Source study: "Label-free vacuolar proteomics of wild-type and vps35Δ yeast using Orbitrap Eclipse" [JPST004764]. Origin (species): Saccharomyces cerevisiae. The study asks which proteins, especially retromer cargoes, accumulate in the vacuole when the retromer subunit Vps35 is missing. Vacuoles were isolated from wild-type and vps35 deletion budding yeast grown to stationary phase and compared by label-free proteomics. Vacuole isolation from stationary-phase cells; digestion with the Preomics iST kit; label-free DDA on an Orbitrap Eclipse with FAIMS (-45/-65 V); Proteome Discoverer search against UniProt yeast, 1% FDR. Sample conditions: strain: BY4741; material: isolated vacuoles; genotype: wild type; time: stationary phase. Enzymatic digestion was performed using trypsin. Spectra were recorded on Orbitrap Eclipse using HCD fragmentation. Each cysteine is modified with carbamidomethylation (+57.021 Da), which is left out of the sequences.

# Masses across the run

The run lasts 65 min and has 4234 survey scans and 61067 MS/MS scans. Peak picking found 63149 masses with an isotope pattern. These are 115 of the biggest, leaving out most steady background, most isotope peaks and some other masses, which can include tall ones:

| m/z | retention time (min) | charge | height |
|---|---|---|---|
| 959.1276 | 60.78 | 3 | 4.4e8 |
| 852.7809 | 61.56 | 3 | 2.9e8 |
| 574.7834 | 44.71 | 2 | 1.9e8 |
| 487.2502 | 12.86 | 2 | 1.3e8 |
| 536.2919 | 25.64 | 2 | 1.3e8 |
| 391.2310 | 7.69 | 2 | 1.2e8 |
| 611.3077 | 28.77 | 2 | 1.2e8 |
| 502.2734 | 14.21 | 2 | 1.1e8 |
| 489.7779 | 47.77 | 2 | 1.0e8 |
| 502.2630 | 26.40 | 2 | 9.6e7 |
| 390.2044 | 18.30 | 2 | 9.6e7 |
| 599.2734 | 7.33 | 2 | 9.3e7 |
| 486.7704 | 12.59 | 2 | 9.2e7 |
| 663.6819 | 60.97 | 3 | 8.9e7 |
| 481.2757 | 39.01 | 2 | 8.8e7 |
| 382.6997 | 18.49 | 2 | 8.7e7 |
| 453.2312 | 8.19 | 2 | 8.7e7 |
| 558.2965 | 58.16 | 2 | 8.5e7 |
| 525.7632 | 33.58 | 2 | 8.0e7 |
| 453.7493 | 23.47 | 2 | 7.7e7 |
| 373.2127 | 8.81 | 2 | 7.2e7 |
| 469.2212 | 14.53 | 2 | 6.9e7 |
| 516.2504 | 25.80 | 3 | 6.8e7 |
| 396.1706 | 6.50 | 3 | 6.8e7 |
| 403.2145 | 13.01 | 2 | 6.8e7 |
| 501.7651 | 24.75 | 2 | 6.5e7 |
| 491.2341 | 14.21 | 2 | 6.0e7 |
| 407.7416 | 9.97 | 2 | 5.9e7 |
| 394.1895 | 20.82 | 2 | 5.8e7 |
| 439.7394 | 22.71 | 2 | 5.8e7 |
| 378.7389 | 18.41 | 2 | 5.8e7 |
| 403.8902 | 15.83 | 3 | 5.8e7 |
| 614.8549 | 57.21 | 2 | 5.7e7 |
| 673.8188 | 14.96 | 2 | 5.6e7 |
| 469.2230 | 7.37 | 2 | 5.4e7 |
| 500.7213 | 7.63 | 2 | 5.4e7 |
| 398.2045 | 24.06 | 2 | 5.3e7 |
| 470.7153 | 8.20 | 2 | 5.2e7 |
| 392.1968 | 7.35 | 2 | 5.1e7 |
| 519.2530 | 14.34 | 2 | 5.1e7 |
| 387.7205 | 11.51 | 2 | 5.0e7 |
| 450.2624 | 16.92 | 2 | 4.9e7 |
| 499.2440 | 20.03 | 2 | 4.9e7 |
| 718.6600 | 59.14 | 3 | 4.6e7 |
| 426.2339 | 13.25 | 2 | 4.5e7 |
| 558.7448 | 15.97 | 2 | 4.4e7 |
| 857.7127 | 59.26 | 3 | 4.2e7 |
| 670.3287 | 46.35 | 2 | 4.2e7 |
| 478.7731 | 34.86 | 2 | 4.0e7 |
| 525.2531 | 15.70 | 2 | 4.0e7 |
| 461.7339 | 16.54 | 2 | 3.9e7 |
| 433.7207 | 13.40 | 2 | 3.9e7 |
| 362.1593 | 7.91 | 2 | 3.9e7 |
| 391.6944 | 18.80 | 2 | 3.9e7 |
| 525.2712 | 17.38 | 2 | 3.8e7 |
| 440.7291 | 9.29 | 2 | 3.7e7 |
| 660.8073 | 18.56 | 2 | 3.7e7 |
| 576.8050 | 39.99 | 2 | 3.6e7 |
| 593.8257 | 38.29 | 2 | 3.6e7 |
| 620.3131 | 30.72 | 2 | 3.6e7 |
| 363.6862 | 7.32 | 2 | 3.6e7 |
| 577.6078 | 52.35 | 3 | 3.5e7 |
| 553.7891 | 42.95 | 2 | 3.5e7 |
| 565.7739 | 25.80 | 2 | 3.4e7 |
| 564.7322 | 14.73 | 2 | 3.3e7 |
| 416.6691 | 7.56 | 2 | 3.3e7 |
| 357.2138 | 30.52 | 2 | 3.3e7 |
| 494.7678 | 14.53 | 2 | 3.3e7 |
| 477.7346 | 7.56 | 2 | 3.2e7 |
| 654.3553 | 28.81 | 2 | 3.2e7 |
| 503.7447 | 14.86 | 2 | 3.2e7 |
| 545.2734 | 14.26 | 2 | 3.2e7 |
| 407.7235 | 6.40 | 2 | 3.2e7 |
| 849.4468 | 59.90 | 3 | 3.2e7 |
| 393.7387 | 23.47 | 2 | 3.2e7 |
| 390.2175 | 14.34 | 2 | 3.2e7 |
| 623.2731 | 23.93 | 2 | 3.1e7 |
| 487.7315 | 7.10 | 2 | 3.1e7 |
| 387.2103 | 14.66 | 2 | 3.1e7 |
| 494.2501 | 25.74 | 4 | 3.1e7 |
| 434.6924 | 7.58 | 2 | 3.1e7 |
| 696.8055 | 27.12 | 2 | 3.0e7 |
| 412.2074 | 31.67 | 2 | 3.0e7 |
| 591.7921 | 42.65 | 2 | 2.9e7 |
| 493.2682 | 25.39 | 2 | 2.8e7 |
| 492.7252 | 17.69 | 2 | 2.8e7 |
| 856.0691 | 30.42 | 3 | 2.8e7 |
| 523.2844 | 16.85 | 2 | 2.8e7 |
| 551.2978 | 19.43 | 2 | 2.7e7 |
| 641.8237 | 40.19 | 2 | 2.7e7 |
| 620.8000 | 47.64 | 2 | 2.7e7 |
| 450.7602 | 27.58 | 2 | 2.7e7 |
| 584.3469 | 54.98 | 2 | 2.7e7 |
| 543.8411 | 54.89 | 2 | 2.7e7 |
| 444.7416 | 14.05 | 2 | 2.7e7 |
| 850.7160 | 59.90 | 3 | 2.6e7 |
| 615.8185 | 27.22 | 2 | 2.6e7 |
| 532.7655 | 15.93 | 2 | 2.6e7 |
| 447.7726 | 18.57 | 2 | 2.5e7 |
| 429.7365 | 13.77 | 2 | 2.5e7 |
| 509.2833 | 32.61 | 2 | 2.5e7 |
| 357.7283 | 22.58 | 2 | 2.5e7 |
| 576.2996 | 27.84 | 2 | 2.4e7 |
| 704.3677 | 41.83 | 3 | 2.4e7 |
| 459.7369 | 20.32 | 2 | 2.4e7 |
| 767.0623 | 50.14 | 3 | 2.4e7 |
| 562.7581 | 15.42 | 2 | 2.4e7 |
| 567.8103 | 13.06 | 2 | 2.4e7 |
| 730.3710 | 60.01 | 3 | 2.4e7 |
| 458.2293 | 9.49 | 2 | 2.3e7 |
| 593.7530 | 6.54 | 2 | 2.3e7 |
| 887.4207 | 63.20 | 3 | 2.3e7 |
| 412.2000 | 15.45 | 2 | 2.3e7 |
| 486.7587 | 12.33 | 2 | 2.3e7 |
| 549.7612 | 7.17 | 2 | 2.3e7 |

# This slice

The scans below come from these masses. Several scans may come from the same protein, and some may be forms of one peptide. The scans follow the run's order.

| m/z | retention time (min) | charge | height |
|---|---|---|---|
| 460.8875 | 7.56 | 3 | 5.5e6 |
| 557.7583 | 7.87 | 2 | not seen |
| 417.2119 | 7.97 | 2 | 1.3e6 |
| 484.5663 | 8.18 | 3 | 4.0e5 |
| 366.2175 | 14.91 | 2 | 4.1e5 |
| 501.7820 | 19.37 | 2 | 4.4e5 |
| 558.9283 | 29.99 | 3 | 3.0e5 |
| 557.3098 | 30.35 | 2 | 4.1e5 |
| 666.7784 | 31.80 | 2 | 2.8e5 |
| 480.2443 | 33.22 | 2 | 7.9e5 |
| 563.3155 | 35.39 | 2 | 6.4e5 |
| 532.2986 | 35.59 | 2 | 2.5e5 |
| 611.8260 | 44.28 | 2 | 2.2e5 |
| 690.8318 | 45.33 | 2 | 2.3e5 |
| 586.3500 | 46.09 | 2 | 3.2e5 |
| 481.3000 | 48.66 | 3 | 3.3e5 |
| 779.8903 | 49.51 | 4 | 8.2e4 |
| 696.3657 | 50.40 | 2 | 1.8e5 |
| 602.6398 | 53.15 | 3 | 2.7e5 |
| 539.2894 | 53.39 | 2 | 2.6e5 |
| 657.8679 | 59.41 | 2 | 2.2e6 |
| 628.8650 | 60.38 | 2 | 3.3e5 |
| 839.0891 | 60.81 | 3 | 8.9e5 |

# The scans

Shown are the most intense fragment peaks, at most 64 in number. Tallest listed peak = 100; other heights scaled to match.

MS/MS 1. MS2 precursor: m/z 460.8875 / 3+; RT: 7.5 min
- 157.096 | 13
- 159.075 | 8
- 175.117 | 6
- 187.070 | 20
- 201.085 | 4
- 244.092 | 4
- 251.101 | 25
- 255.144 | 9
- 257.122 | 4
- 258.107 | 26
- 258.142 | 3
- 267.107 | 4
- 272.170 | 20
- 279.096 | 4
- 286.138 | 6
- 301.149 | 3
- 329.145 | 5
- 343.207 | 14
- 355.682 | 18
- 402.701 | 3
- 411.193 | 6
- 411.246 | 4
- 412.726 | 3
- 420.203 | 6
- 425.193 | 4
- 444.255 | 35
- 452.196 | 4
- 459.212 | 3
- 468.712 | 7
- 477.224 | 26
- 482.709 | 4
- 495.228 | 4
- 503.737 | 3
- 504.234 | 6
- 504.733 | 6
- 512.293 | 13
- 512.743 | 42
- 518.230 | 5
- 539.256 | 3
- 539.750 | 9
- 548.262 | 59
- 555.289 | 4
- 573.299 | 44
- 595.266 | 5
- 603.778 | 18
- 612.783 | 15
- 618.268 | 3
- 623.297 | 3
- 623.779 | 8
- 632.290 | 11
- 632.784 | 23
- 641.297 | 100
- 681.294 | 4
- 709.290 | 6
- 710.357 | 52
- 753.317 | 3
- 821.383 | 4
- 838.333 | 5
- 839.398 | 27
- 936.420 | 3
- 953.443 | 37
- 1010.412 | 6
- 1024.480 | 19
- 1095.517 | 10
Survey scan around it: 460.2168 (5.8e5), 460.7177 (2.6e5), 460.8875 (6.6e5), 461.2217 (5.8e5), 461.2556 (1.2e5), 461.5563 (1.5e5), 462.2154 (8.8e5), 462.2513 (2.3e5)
ID: VGEAANEHETAPR (99%)
Source protein: Long-chain-fatty-acid--CoA ligase 4 (FAA4, P47912)
Annotated peaks:
175.117 y1
272.170 y2
343.207 y3
444.255 y4
573.299 y5
710.357 y6
355.682 y6^2
839.398 y7
420.203 y7^2
953.443 y8
477.224 y8^2
1024.480 y9
512.743 y9^2
1095.517 y10
548.262 y10^2
612.783 y11^2
641.297 y12^2
157.096 b2
286.138 b3
603.778 b12^2
255.144 y2-NH3
555.289 y5-H2O
821.383 y7-H2O
411.193 y7-H2O^2
936.420 y8-NH3
468.712 y8-NH3^2
503.737 y9-H2O^2
504.234 y9-NH3^2
539.256 y10-H2O^2
539.750 y10-NH3^2
632.290 y12-H2O^2
632.784 y12-NH3^2
258.142 a3
159.075 internal GE-CO
187.070 internal GE
201.085 internal EA
244.092 internal NE
257.122 internal AAN
258.107 internal GEA
267.107 internal EH
329.145 internal GEAA
504.733 y9-NH3^2 M+1

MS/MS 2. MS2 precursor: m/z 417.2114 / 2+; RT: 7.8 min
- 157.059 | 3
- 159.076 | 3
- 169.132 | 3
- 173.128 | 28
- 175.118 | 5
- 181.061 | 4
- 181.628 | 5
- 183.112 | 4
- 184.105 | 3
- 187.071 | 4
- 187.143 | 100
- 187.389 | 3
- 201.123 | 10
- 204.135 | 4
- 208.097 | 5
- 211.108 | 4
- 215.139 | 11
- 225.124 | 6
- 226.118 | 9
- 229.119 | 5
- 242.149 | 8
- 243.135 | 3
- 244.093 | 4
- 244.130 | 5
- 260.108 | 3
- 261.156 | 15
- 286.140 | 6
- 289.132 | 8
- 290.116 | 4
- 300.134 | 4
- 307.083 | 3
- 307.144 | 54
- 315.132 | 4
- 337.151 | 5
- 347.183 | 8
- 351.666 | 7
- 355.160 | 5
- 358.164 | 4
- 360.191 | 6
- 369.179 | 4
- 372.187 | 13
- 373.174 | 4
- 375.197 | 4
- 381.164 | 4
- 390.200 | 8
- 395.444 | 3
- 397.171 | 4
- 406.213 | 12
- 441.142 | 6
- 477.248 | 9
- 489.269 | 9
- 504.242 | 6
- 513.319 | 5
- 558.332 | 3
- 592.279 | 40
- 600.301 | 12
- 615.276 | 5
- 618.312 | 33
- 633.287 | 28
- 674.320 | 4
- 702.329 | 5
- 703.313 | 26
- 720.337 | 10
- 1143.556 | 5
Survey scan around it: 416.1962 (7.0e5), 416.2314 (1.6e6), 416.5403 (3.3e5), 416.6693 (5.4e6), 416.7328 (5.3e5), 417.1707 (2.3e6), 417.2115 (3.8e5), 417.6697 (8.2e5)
ID: LQDAVCK (99%)
Source protein: Long-chain-fatty-acid--CoA ligase 4 (FAA4, P47912)
Annotated peaks:
307.144 y2
406.213 y3
477.248 y4
592.279 y5
720.337 y6
242.149 b2
289.132 y2-H2O
290.116 y2-NH3
702.329 y6-H2O
703.313 y6-NH3
351.666 y6-H2O^2
225.124 b2-NH3
286.140 internal DAV
315.132 internal QDA

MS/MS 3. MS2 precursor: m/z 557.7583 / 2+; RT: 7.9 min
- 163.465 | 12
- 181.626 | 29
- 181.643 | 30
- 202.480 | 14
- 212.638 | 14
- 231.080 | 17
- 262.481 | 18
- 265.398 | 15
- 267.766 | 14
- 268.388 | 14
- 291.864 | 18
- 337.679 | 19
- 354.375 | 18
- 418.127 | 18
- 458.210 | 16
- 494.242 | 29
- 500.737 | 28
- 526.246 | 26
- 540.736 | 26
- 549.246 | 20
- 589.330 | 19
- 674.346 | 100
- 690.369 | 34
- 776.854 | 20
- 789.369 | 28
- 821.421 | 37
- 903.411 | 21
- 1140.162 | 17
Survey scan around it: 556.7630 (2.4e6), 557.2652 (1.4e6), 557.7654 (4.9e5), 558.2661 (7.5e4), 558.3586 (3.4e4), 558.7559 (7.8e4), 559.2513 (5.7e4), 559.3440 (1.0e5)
ID: NPNDPTATER (90%)
Source protein: DnaJ-like protein 1 (DJP1, P40564)
Annotated peaks:
674.346 y6
337.679 y6^2
789.369 y7
903.411 y8
500.737 y9^2
549.246 precursor-NH3^2

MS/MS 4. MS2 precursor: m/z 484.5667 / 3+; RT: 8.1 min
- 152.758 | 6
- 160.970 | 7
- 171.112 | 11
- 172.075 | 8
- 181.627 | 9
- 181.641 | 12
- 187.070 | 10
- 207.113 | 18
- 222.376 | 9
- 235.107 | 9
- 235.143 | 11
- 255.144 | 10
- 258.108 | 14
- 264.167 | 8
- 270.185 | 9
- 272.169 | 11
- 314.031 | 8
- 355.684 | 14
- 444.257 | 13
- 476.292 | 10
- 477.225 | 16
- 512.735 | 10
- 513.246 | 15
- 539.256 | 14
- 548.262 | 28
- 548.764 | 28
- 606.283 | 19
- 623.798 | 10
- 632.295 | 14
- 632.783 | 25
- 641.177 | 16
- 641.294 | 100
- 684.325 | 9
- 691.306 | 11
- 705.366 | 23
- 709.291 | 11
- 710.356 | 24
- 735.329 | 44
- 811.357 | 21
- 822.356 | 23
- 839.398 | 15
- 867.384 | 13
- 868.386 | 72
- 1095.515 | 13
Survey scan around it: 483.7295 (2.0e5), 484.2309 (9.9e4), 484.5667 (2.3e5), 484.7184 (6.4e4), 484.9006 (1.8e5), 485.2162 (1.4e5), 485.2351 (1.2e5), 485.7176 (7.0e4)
Relative to scan 1, this peptide measures about 71.04 Da heavier. The peaks in common include that scan's y6, y6^2, y7, y8^2, y9^2, y10, y10^2 and y12^2.
ID: AVGEAANEHETAPR (99%)
Source protein: Long-chain-fatty-acid--CoA ligase 4 (FAA4, P47912)
Annotated peaks:
272.169 y2
444.257 y4
710.356 y6
355.684 y6^2
839.398 y7
477.225 y8^2
512.735 y9^2
1095.515 y10
548.262 y10^2
641.294 y12^2
171.112 b2
255.144 y2-NH3
539.256 y10-H2O^2
632.295 y12-H2O^2
632.783 y12-NH3^2
187.070 internal GE
258.108 internal GEA
548.764 y10^2 M+1

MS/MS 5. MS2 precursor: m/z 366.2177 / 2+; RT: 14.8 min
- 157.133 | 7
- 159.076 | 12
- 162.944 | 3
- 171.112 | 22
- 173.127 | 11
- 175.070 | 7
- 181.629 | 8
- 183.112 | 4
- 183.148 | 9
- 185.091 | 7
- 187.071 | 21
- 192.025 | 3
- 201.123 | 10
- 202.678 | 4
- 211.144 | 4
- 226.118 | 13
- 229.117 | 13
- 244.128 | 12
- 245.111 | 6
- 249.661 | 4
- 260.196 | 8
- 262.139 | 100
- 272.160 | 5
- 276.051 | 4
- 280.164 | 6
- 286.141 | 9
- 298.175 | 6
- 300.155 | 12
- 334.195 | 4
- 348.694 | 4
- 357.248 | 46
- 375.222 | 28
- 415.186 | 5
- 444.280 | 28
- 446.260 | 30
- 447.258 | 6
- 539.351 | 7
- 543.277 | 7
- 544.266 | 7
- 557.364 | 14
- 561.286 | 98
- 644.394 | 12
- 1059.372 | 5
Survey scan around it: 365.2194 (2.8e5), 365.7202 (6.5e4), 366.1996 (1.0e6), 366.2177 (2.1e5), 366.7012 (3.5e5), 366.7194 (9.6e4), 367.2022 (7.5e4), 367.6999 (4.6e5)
ID: SSLSPLK (98%)
Source protein: Phosphatidylinositol 3-kinase VPS34 (VPS34, P22543)
Annotated peaks:
260.196 y2
357.248 y3
444.280 y4
557.364 y5
644.394 y6
175.070 b2
539.351 y5-H2O

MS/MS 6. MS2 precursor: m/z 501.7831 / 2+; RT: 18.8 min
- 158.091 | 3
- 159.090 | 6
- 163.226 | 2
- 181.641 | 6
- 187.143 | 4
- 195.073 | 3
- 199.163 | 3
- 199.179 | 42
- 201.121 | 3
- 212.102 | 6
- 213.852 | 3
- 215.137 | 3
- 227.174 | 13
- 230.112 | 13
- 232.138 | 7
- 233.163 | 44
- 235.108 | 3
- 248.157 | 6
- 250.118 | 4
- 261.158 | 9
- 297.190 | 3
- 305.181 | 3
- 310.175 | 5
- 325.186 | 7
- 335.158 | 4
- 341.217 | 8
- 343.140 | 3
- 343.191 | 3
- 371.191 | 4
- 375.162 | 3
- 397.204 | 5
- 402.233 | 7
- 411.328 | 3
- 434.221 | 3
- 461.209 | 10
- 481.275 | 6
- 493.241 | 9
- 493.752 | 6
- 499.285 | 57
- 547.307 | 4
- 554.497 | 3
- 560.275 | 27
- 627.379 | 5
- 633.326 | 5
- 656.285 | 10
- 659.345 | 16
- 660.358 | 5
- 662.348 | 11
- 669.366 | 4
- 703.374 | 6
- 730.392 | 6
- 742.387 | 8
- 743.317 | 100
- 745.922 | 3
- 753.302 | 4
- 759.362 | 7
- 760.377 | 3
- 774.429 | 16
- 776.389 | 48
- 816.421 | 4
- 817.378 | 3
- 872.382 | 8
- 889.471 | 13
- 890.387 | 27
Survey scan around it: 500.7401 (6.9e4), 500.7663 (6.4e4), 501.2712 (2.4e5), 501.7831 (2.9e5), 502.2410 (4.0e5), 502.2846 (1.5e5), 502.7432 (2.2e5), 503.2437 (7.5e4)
ID: IINYPPGTK (99%)
Source protein: Phosphatidylinositol 3-kinase VPS34 (VPS34, P22543)
Annotated peaks:
248.157 y2
305.181 y3
402.233 y4
499.285 y5
662.348 y6
776.389 y7
889.471 y8
227.174 b2
341.217 b3
481.275 y5-H2O
759.362 y7-NH3
199.179 a2
375.162 internal NYP
Further peaks fit a co-eluting peptide: LFSGSDSYK/2 at m/z 502.24, with b2 261.158, y2 310.175, y3 397.204, y6 656.285, y7 743.317, y8 890.387

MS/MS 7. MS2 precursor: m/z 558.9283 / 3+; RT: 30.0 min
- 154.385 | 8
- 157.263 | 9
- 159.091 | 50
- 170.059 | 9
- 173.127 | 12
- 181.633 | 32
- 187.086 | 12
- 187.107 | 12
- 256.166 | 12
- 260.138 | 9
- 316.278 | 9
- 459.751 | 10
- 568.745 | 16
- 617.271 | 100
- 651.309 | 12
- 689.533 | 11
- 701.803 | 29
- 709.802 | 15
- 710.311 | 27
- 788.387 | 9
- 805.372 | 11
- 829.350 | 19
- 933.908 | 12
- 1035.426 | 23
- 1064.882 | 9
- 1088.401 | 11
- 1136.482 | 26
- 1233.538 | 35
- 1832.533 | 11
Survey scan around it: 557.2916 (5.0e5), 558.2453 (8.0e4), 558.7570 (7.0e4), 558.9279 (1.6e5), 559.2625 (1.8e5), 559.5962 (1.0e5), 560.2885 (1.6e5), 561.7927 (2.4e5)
ID: VGVWPTDDSHYAAEK (90%)
Source protein: Glucan 1,3-beta-glucosidase (BGL2, P15703)
Annotated peaks:
805.372 y7
1035.426 y9
1136.482 y10
568.745 y10^2
1233.538 y11
617.271 y11^2
710.311 y12^2
256.166 b3
701.803 y12-NH3^2
159.091 imm. W

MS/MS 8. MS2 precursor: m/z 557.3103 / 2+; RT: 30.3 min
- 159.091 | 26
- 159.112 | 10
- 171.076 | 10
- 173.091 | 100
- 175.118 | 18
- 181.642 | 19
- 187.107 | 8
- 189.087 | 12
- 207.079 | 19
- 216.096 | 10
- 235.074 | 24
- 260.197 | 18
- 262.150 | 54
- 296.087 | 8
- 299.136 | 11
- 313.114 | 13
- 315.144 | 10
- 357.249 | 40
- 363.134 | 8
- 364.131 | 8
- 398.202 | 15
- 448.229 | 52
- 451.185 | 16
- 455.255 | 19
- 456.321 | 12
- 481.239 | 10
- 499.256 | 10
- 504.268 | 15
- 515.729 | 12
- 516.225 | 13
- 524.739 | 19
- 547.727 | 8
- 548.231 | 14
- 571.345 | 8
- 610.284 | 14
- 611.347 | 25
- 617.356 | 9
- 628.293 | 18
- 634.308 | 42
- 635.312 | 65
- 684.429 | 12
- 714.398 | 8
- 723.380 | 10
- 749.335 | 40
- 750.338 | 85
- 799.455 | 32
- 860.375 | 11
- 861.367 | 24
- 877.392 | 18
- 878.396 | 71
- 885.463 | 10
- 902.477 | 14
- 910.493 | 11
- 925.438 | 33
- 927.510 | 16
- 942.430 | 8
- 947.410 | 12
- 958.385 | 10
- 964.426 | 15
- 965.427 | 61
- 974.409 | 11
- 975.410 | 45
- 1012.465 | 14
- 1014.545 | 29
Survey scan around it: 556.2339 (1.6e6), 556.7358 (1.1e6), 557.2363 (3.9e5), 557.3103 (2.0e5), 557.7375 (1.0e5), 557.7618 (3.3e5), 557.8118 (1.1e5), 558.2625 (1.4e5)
ID: VSQDLDVPLK (99%)
Source protein: Phosphatidylinositol 3-kinase VPS34 (VPS34, P22543)
Annotated peaks:
260.197 y2
357.249 y3
456.321 y4
571.345 y5
684.429 y6
799.455 y7
927.510 y8
1014.545 y9
187.107 b2
910.493 y8-NH3
455.255 y8-H2O^2
159.112 a2

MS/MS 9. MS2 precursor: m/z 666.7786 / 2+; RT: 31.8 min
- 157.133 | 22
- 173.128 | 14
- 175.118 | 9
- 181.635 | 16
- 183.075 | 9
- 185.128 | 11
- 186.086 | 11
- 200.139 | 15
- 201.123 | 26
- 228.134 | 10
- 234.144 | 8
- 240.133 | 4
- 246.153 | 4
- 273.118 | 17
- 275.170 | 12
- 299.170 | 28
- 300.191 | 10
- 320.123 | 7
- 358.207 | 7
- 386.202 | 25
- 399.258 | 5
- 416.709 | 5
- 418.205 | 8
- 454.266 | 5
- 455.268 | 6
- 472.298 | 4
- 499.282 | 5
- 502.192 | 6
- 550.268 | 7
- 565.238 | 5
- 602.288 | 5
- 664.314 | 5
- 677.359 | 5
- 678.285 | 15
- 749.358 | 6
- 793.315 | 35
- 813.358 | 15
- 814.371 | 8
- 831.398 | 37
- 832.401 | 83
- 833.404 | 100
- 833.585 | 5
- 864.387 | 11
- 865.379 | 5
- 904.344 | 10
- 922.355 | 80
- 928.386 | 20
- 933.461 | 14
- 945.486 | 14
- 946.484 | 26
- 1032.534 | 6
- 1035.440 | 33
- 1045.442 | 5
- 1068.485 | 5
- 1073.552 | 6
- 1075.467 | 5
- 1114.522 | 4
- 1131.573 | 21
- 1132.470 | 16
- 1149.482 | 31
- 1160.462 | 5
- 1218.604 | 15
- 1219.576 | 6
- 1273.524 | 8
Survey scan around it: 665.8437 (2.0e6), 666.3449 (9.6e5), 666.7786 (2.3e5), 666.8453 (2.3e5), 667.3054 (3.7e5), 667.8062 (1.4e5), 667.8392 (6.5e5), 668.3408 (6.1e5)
ID: EAGFDFTM(ox)GGER (90%)
Source protein: C-1-tetrahydrofolate synthase, cytoplasmic (ADE3, P07245)
Annotated peaks:
175.118 y1
418.205 y4
565.238 y5
813.358 y7
928.386 y8
1075.467 y9
1132.470 y10
602.288 y6-CH4SO
749.358 y7-CH4SO
864.387 y8-CH4SO
183.075 b2-H2O
502.192 b5-H2O

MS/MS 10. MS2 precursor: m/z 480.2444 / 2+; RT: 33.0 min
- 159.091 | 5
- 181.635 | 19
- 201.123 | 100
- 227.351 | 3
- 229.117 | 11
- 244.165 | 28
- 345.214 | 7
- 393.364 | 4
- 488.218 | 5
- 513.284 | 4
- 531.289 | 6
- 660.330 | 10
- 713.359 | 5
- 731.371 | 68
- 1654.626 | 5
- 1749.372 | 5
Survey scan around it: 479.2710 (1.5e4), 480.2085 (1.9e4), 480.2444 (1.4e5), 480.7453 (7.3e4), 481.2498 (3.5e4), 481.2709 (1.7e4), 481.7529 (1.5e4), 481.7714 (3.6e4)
ID: DIAEWTPK (99%)
Source protein: Long-chain-fatty-acid--CoA ligase 4 (FAA4, P47912)
Annotated peaks:
244.165 y2
345.214 y3
531.289 y4
660.330 y5
731.371 y6
229.117 b2
513.284 y4-H2O
713.359 y6-H2O
201.123 a2
159.091 imm. W

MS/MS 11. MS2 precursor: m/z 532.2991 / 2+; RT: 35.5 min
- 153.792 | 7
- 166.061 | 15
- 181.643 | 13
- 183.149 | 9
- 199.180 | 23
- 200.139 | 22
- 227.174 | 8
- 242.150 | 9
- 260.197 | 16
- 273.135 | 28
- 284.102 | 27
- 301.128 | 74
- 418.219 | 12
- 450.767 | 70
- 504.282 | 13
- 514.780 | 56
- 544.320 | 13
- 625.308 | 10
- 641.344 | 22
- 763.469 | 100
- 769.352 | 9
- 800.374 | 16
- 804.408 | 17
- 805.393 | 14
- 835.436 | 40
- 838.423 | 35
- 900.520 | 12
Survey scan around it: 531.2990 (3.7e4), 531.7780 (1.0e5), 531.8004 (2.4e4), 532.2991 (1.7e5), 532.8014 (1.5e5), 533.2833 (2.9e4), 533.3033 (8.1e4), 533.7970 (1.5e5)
ID: YHGILGYLK (98%)
Source protein: Phosphatidylinositol 3-kinase VPS34 (VPS34, P22543)
Annotated peaks:
260.197 y2
763.469 y7
900.520 y8
450.767 y8^2
301.128 b2
641.344 b6
804.408 b7
273.135 a2
199.180 internal IL-CO
227.174 internal IL

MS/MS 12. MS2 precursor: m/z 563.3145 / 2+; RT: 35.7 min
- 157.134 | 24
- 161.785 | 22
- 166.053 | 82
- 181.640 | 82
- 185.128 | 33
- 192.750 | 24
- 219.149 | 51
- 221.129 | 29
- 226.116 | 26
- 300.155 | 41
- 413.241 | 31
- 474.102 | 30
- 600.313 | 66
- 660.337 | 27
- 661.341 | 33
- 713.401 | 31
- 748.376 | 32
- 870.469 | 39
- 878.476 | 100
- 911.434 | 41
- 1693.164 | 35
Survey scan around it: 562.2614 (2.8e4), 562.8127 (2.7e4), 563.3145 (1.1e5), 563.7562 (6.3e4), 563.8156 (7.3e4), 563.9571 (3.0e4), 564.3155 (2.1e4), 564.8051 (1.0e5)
ID: AIDILPEAQR (85%)
Source protein: C-1-tetrahydrofolate synthase, cytoplasmic (ADE3, P07245)
Annotated peaks:
600.313 y5
713.401 y6
185.128 b2
300.155 b3
413.241 b4
157.134 a2

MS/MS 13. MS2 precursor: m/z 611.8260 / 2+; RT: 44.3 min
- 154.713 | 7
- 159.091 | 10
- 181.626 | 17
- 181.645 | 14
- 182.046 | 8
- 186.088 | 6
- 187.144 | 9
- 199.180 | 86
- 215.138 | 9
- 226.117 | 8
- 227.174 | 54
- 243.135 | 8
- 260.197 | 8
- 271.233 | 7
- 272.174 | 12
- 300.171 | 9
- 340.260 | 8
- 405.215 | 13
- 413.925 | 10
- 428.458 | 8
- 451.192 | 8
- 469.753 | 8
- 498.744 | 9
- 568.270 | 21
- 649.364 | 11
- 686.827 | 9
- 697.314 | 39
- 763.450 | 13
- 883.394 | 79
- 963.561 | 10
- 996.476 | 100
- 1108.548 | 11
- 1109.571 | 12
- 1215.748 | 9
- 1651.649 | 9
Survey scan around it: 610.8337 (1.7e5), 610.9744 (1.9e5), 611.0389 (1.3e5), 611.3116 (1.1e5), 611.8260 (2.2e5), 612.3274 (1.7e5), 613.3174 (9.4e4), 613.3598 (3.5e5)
ID: IILWEYNGSK (99%)
Source protein: Phosphatidylinositol 3-kinase VPS34 (VPS34, P22543)
Annotated peaks:
405.215 y4
568.270 y5
697.314 y6
883.394 y7
996.476 y8
498.744 y8^2
1109.571 y9
227.174 b2
340.260 b3
199.180 a2
272.174 internal LW-CO
300.171 internal LW
159.091 imm. W

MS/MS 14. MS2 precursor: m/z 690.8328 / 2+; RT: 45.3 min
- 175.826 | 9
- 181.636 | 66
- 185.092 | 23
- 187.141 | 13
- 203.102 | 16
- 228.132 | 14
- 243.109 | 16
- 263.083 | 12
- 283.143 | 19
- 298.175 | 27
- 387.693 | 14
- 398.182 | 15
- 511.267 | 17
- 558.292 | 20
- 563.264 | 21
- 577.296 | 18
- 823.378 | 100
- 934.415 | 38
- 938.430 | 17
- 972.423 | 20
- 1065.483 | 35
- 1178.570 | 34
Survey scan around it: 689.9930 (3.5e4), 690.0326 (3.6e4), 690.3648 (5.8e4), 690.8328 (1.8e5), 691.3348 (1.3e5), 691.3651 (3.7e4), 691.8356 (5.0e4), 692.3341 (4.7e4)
ID: TTLNQPYHLM(ox)F (90%)
Source protein: Phosphatidylinositol 3-kinase VPS34 (VPS34, P22543)
Annotated peaks:
563.264 y4
823.378 y6
1065.483 y8
1178.570 y9
203.102 b2
558.292 b5
934.415 y7-NH3
185.092 b2-H2O
298.175 b3-H2O
938.430 b8-NH3
228.132 internal LN
243.109 internal NQ
398.182 internal PYH
511.267 internal PYHL

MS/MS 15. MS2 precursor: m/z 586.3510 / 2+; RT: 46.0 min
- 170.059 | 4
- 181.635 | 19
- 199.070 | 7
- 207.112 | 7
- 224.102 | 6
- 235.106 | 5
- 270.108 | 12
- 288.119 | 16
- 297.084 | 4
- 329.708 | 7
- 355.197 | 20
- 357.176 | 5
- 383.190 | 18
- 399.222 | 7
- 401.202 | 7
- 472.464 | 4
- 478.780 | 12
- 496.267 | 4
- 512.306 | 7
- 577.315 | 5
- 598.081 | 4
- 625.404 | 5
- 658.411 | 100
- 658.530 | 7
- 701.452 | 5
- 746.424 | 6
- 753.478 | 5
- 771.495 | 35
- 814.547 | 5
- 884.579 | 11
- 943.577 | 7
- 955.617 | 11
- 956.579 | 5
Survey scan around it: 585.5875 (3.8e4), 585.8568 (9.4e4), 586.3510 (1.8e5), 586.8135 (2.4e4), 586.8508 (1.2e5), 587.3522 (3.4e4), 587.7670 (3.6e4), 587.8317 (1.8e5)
ID: ESALLPTSIIK (90%)
Source protein: SVP1-like protein 2 (HSV2, P50079)
Annotated peaks:
658.411 y6
329.708 y6^2
771.495 y7
884.579 y8
955.617 y9
288.119 b3
401.202 b4
753.478 y7-H2O
199.070 b2-H2O
270.108 b3-H2O
383.190 b4-H2O
399.222 internal LPTS
512.306 internal PTSII

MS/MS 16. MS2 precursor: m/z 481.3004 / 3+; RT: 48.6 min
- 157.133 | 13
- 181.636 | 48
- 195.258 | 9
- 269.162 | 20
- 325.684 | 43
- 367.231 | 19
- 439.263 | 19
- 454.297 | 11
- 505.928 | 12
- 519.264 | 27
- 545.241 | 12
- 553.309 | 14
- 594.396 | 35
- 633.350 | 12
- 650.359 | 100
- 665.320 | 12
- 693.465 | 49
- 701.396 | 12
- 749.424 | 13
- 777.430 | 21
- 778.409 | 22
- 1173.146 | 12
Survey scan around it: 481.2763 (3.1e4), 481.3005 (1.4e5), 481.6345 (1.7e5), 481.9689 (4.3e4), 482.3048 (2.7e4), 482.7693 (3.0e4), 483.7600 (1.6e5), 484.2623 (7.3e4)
ID: VKPVGIVVPNLGHL (90%)
Source protein: Long-chain-fatty-acid--CoA ligase 4 (FAA4, P47912)
Annotated peaks:
269.162 y2
439.263 y4
553.309 y5
650.359 y6
325.684 y6^2
749.424 y7
594.396 b6
693.465 b7
367.231 internal PVGI
519.264 internal PNLGH

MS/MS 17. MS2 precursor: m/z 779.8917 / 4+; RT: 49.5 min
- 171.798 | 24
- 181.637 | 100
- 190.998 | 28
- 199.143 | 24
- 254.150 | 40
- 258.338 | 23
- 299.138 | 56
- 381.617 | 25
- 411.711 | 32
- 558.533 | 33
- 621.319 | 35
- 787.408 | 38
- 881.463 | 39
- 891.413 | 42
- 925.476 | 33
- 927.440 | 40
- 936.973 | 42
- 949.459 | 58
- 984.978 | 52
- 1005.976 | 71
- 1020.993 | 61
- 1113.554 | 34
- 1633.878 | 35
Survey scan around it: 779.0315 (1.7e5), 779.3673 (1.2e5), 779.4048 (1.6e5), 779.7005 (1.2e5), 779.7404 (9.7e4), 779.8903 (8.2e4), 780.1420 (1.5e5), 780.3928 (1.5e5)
ID: unidentified

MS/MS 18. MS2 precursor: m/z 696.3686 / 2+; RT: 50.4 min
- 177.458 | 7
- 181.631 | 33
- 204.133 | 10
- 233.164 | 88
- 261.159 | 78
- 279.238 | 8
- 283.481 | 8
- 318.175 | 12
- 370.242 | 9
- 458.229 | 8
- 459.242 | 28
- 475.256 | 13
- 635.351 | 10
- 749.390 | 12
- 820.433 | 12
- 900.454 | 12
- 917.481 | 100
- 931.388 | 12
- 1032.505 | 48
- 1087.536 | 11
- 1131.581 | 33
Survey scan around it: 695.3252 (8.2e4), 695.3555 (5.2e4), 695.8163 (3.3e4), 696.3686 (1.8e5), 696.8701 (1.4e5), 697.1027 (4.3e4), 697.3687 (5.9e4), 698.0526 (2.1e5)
ID: FLVDPANGFINGK (99%)
Source protein: Glucoamylase, intracellular sporulation-specific (SGA1, P08019)
Annotated peaks:
204.133 y2
318.175 y3
635.351 y6
749.390 y7
820.433 y8
917.481 y9
459.242 y9^2
1032.505 y10
1131.581 y11
261.159 b2
475.256 b4
900.454 y9-NH3
233.164 a2

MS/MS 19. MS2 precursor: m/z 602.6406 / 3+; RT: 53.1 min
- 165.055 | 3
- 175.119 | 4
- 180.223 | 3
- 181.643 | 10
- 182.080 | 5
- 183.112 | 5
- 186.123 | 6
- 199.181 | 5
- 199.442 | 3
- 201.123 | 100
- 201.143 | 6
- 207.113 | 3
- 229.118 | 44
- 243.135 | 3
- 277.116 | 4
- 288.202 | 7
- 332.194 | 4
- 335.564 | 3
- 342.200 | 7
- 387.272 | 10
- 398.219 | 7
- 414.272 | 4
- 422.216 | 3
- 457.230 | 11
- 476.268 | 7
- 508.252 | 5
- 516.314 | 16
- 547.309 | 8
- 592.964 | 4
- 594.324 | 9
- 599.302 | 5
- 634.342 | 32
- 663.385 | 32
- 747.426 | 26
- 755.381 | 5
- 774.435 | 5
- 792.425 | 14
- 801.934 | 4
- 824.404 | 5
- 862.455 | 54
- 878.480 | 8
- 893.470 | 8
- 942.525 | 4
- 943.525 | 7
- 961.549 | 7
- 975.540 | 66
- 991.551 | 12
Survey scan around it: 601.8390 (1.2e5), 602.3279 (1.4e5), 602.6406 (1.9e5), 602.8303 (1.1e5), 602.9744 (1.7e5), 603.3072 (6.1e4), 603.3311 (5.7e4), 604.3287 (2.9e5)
ID: FIHLDESATEFEVLR (99%)
Source protein: C-1-tetrahydrofolate synthase, cytoplasmic (ADE3, P07245)
Annotated peaks:
175.119 y1
288.202 y2
387.272 y3
516.314 y4
663.385 y5
332.194 y5^2
792.425 y6
893.470 y7
398.219 b3
755.381 b6
457.230 b8^2
824.404 b7-H2O
342.200 internal EVL

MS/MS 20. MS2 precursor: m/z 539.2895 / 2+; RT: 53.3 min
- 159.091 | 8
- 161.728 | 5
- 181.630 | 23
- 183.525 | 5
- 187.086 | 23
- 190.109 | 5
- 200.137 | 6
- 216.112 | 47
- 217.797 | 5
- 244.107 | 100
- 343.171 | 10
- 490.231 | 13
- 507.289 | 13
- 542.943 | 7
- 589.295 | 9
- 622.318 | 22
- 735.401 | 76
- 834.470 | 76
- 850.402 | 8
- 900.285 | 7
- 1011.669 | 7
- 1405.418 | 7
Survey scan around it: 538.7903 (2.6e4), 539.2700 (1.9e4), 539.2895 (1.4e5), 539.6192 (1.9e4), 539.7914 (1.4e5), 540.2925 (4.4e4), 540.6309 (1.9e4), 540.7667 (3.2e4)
ID: GWVLDNFVK (99%)
Source protein: Phosphatidylinositol 3-kinase VPS34 (VPS34, P22543)
Annotated peaks:
507.289 y4
622.318 y5
735.401 y6
834.470 y7
244.107 b2
343.171 b3
216.112 a2
490.231 internal LDNF
159.091 imm. W

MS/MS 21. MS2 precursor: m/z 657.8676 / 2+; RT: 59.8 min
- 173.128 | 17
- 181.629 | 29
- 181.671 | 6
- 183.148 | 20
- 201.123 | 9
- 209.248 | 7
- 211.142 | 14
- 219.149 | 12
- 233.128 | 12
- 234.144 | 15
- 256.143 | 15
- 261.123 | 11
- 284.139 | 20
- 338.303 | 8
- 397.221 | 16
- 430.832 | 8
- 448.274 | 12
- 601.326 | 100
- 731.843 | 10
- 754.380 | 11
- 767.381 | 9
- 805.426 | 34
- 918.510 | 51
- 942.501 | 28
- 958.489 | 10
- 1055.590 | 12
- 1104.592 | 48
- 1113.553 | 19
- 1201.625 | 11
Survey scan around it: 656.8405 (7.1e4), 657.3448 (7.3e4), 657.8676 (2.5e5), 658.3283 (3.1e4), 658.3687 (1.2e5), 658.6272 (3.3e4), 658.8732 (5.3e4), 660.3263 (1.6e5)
ID: LPWLDEITISK (99%)
Source protein: Phosphatidylinositol 3-kinase VPS34 (VPS34, P22543)
Annotated peaks:
234.144 y2
448.274 y4
805.426 y7
918.510 y8
1104.592 y9
1201.625 y10
601.326 y10^2
211.142 b2
397.221 b3
754.380 b6
183.148 a2
173.128 internal IS-CO
201.123 internal IS
256.143 internal PW-CO
284.139 internal PW

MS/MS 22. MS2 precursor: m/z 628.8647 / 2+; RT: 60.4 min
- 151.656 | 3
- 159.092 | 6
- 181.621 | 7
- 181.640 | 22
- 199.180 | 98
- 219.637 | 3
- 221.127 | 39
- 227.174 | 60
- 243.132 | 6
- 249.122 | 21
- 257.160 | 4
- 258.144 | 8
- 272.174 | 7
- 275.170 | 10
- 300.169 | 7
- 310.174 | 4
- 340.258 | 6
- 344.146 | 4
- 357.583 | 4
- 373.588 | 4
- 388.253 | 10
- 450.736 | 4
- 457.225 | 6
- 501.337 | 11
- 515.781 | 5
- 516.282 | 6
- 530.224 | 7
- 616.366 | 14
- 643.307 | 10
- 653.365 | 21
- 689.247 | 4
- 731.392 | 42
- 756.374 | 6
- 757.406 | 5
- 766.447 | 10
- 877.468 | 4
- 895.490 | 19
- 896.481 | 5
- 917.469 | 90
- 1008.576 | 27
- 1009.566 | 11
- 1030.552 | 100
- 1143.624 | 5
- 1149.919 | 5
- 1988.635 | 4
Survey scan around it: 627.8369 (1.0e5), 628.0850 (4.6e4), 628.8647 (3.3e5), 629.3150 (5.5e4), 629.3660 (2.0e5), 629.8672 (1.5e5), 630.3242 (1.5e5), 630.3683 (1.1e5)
ID: LIIWDDLLQK (99%)
Source protein: SVP1-like protein 2 (HSV2, P50079)
Annotated peaks:
275.170 y2
388.253 y3
501.337 y4
616.366 y5
731.392 y6
917.469 y7
1030.552 y8
515.781 y8^2
227.174 b2
340.258 b3
257.160 y2-H2O
258.144 y2-NH3
300.169 y5-NH3^2
199.180 a2
344.146 internal DDL
457.225 internal DDLL
530.224 internal IWDD
159.092 imm. W
516.282 y8^2 M+1

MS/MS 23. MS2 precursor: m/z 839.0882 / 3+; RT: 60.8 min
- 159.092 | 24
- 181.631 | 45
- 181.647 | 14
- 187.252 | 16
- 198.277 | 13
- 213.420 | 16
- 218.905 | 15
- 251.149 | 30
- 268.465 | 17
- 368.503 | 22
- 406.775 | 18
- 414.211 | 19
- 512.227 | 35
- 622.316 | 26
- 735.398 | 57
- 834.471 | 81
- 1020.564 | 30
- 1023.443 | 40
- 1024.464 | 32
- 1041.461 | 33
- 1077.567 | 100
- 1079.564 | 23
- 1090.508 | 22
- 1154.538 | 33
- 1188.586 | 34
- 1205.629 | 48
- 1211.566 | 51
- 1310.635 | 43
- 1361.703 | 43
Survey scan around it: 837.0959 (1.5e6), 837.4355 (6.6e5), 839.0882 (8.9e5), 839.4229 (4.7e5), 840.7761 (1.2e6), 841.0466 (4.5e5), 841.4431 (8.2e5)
Relative to scan 20, the neutral mass is about 1437.68 Da heavier. Shared peaks include scan 20's y5, y6 and y7.
ID: LHYPDENATLGVQGWVLDNFVK (99%)
Source protein: Phosphatidylinositol 3-kinase VPS34 (VPS34, P22543)
Annotated peaks:
622.316 y5
735.398 y6
834.471 y7
1020.564 y8
1077.567 y9
1205.629 y10
1361.703 y12
251.149 b2
414.211 b3
1041.461 b9
1154.538 b10
1211.566 b11
1310.635 b12
1188.586 y10-NH3
1023.443 b9-H2O
512.227 b9-H2O^2
159.092 imm. W

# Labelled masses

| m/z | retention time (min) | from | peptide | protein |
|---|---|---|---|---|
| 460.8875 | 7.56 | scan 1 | VGEAANEHETAPR | FAA4 |
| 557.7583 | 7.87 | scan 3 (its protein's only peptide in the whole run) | NPNDPTATER | DJP1 (rests on one peptide) |
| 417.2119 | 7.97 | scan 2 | LQDAVCK | FAA4 |
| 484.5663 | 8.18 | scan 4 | AVGEAANEHETAPR | FAA4 |
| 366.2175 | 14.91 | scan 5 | SSLSPLK | VPS34 |
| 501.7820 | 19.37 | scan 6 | IINYPPGTK | VPS34 |
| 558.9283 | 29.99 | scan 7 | VGVWPTDDSHYAAEK | BGL2 |
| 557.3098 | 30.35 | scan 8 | VSQDLDVPLK | VPS34 |
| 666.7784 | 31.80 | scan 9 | EAGFDFTM(ox)GGER | ADE3 |
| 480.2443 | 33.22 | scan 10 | DIAEWTPK | FAA4 |
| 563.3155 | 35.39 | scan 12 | AIDILPEAQR | ADE3 |
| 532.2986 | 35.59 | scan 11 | YHGILGYLK | VPS34 |
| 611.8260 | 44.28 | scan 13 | IILWEYNGSK | VPS34 |
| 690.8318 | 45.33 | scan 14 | TTLNQPYHLM(ox)F | VPS34 |
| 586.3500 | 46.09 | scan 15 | ESALLPTSIIK | HSV2 |
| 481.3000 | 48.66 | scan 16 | VKPVGIVVPNLGHL | FAA4 |
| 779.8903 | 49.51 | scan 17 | unlabelled | - |
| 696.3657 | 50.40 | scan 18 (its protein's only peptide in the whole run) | FLVDPANGFINGK | SGA1 (rests on one peptide) |
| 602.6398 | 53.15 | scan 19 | FIHLDESATEFEVLR | ADE3 |
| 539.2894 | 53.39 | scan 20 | GWVLDNFVK | VPS34 |
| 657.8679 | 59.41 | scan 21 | LPWLDEITISK | VPS34 |
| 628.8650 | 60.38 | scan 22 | LIIWDDLLQK | HSV2 |
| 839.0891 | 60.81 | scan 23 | LHYPDENATLGVQGWVLDNFVK | VPS34 |

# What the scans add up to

- Scans 1, 2, 4, 10 and 16: 5 peptides of Long-chain-fatty-acid--CoA ligase 4 (FAA4, P47912). These scans cover residues 8-21, 534-541, 589-602 and 627-633 of its 694 residues.
- Scans 5, 6, 8, 11, 13, 14, 20, 21 and 23: 9 peptides of Phosphatidylinositol 3-kinase VPS34 (VPS34, P22543). These scans cover residues 10-19, 109-118, 177-187, 310-318, 602-608, 613-623 and 685-715 of its 875 residues.
- Scans 9, 12 and 19: 3 peptides of C-1-tetrahydrofolate synthase, cytoplasmic (ADE3, P07245). These scans cover residues 68-82, 680-691 and 850-859 of its 946 residues.
- Scans 15 and 22: 2 peptides of SVP1-like protein 2 (HSV2, P50079). These scans cover residues 96-105 and 211-221 of its 448 residues.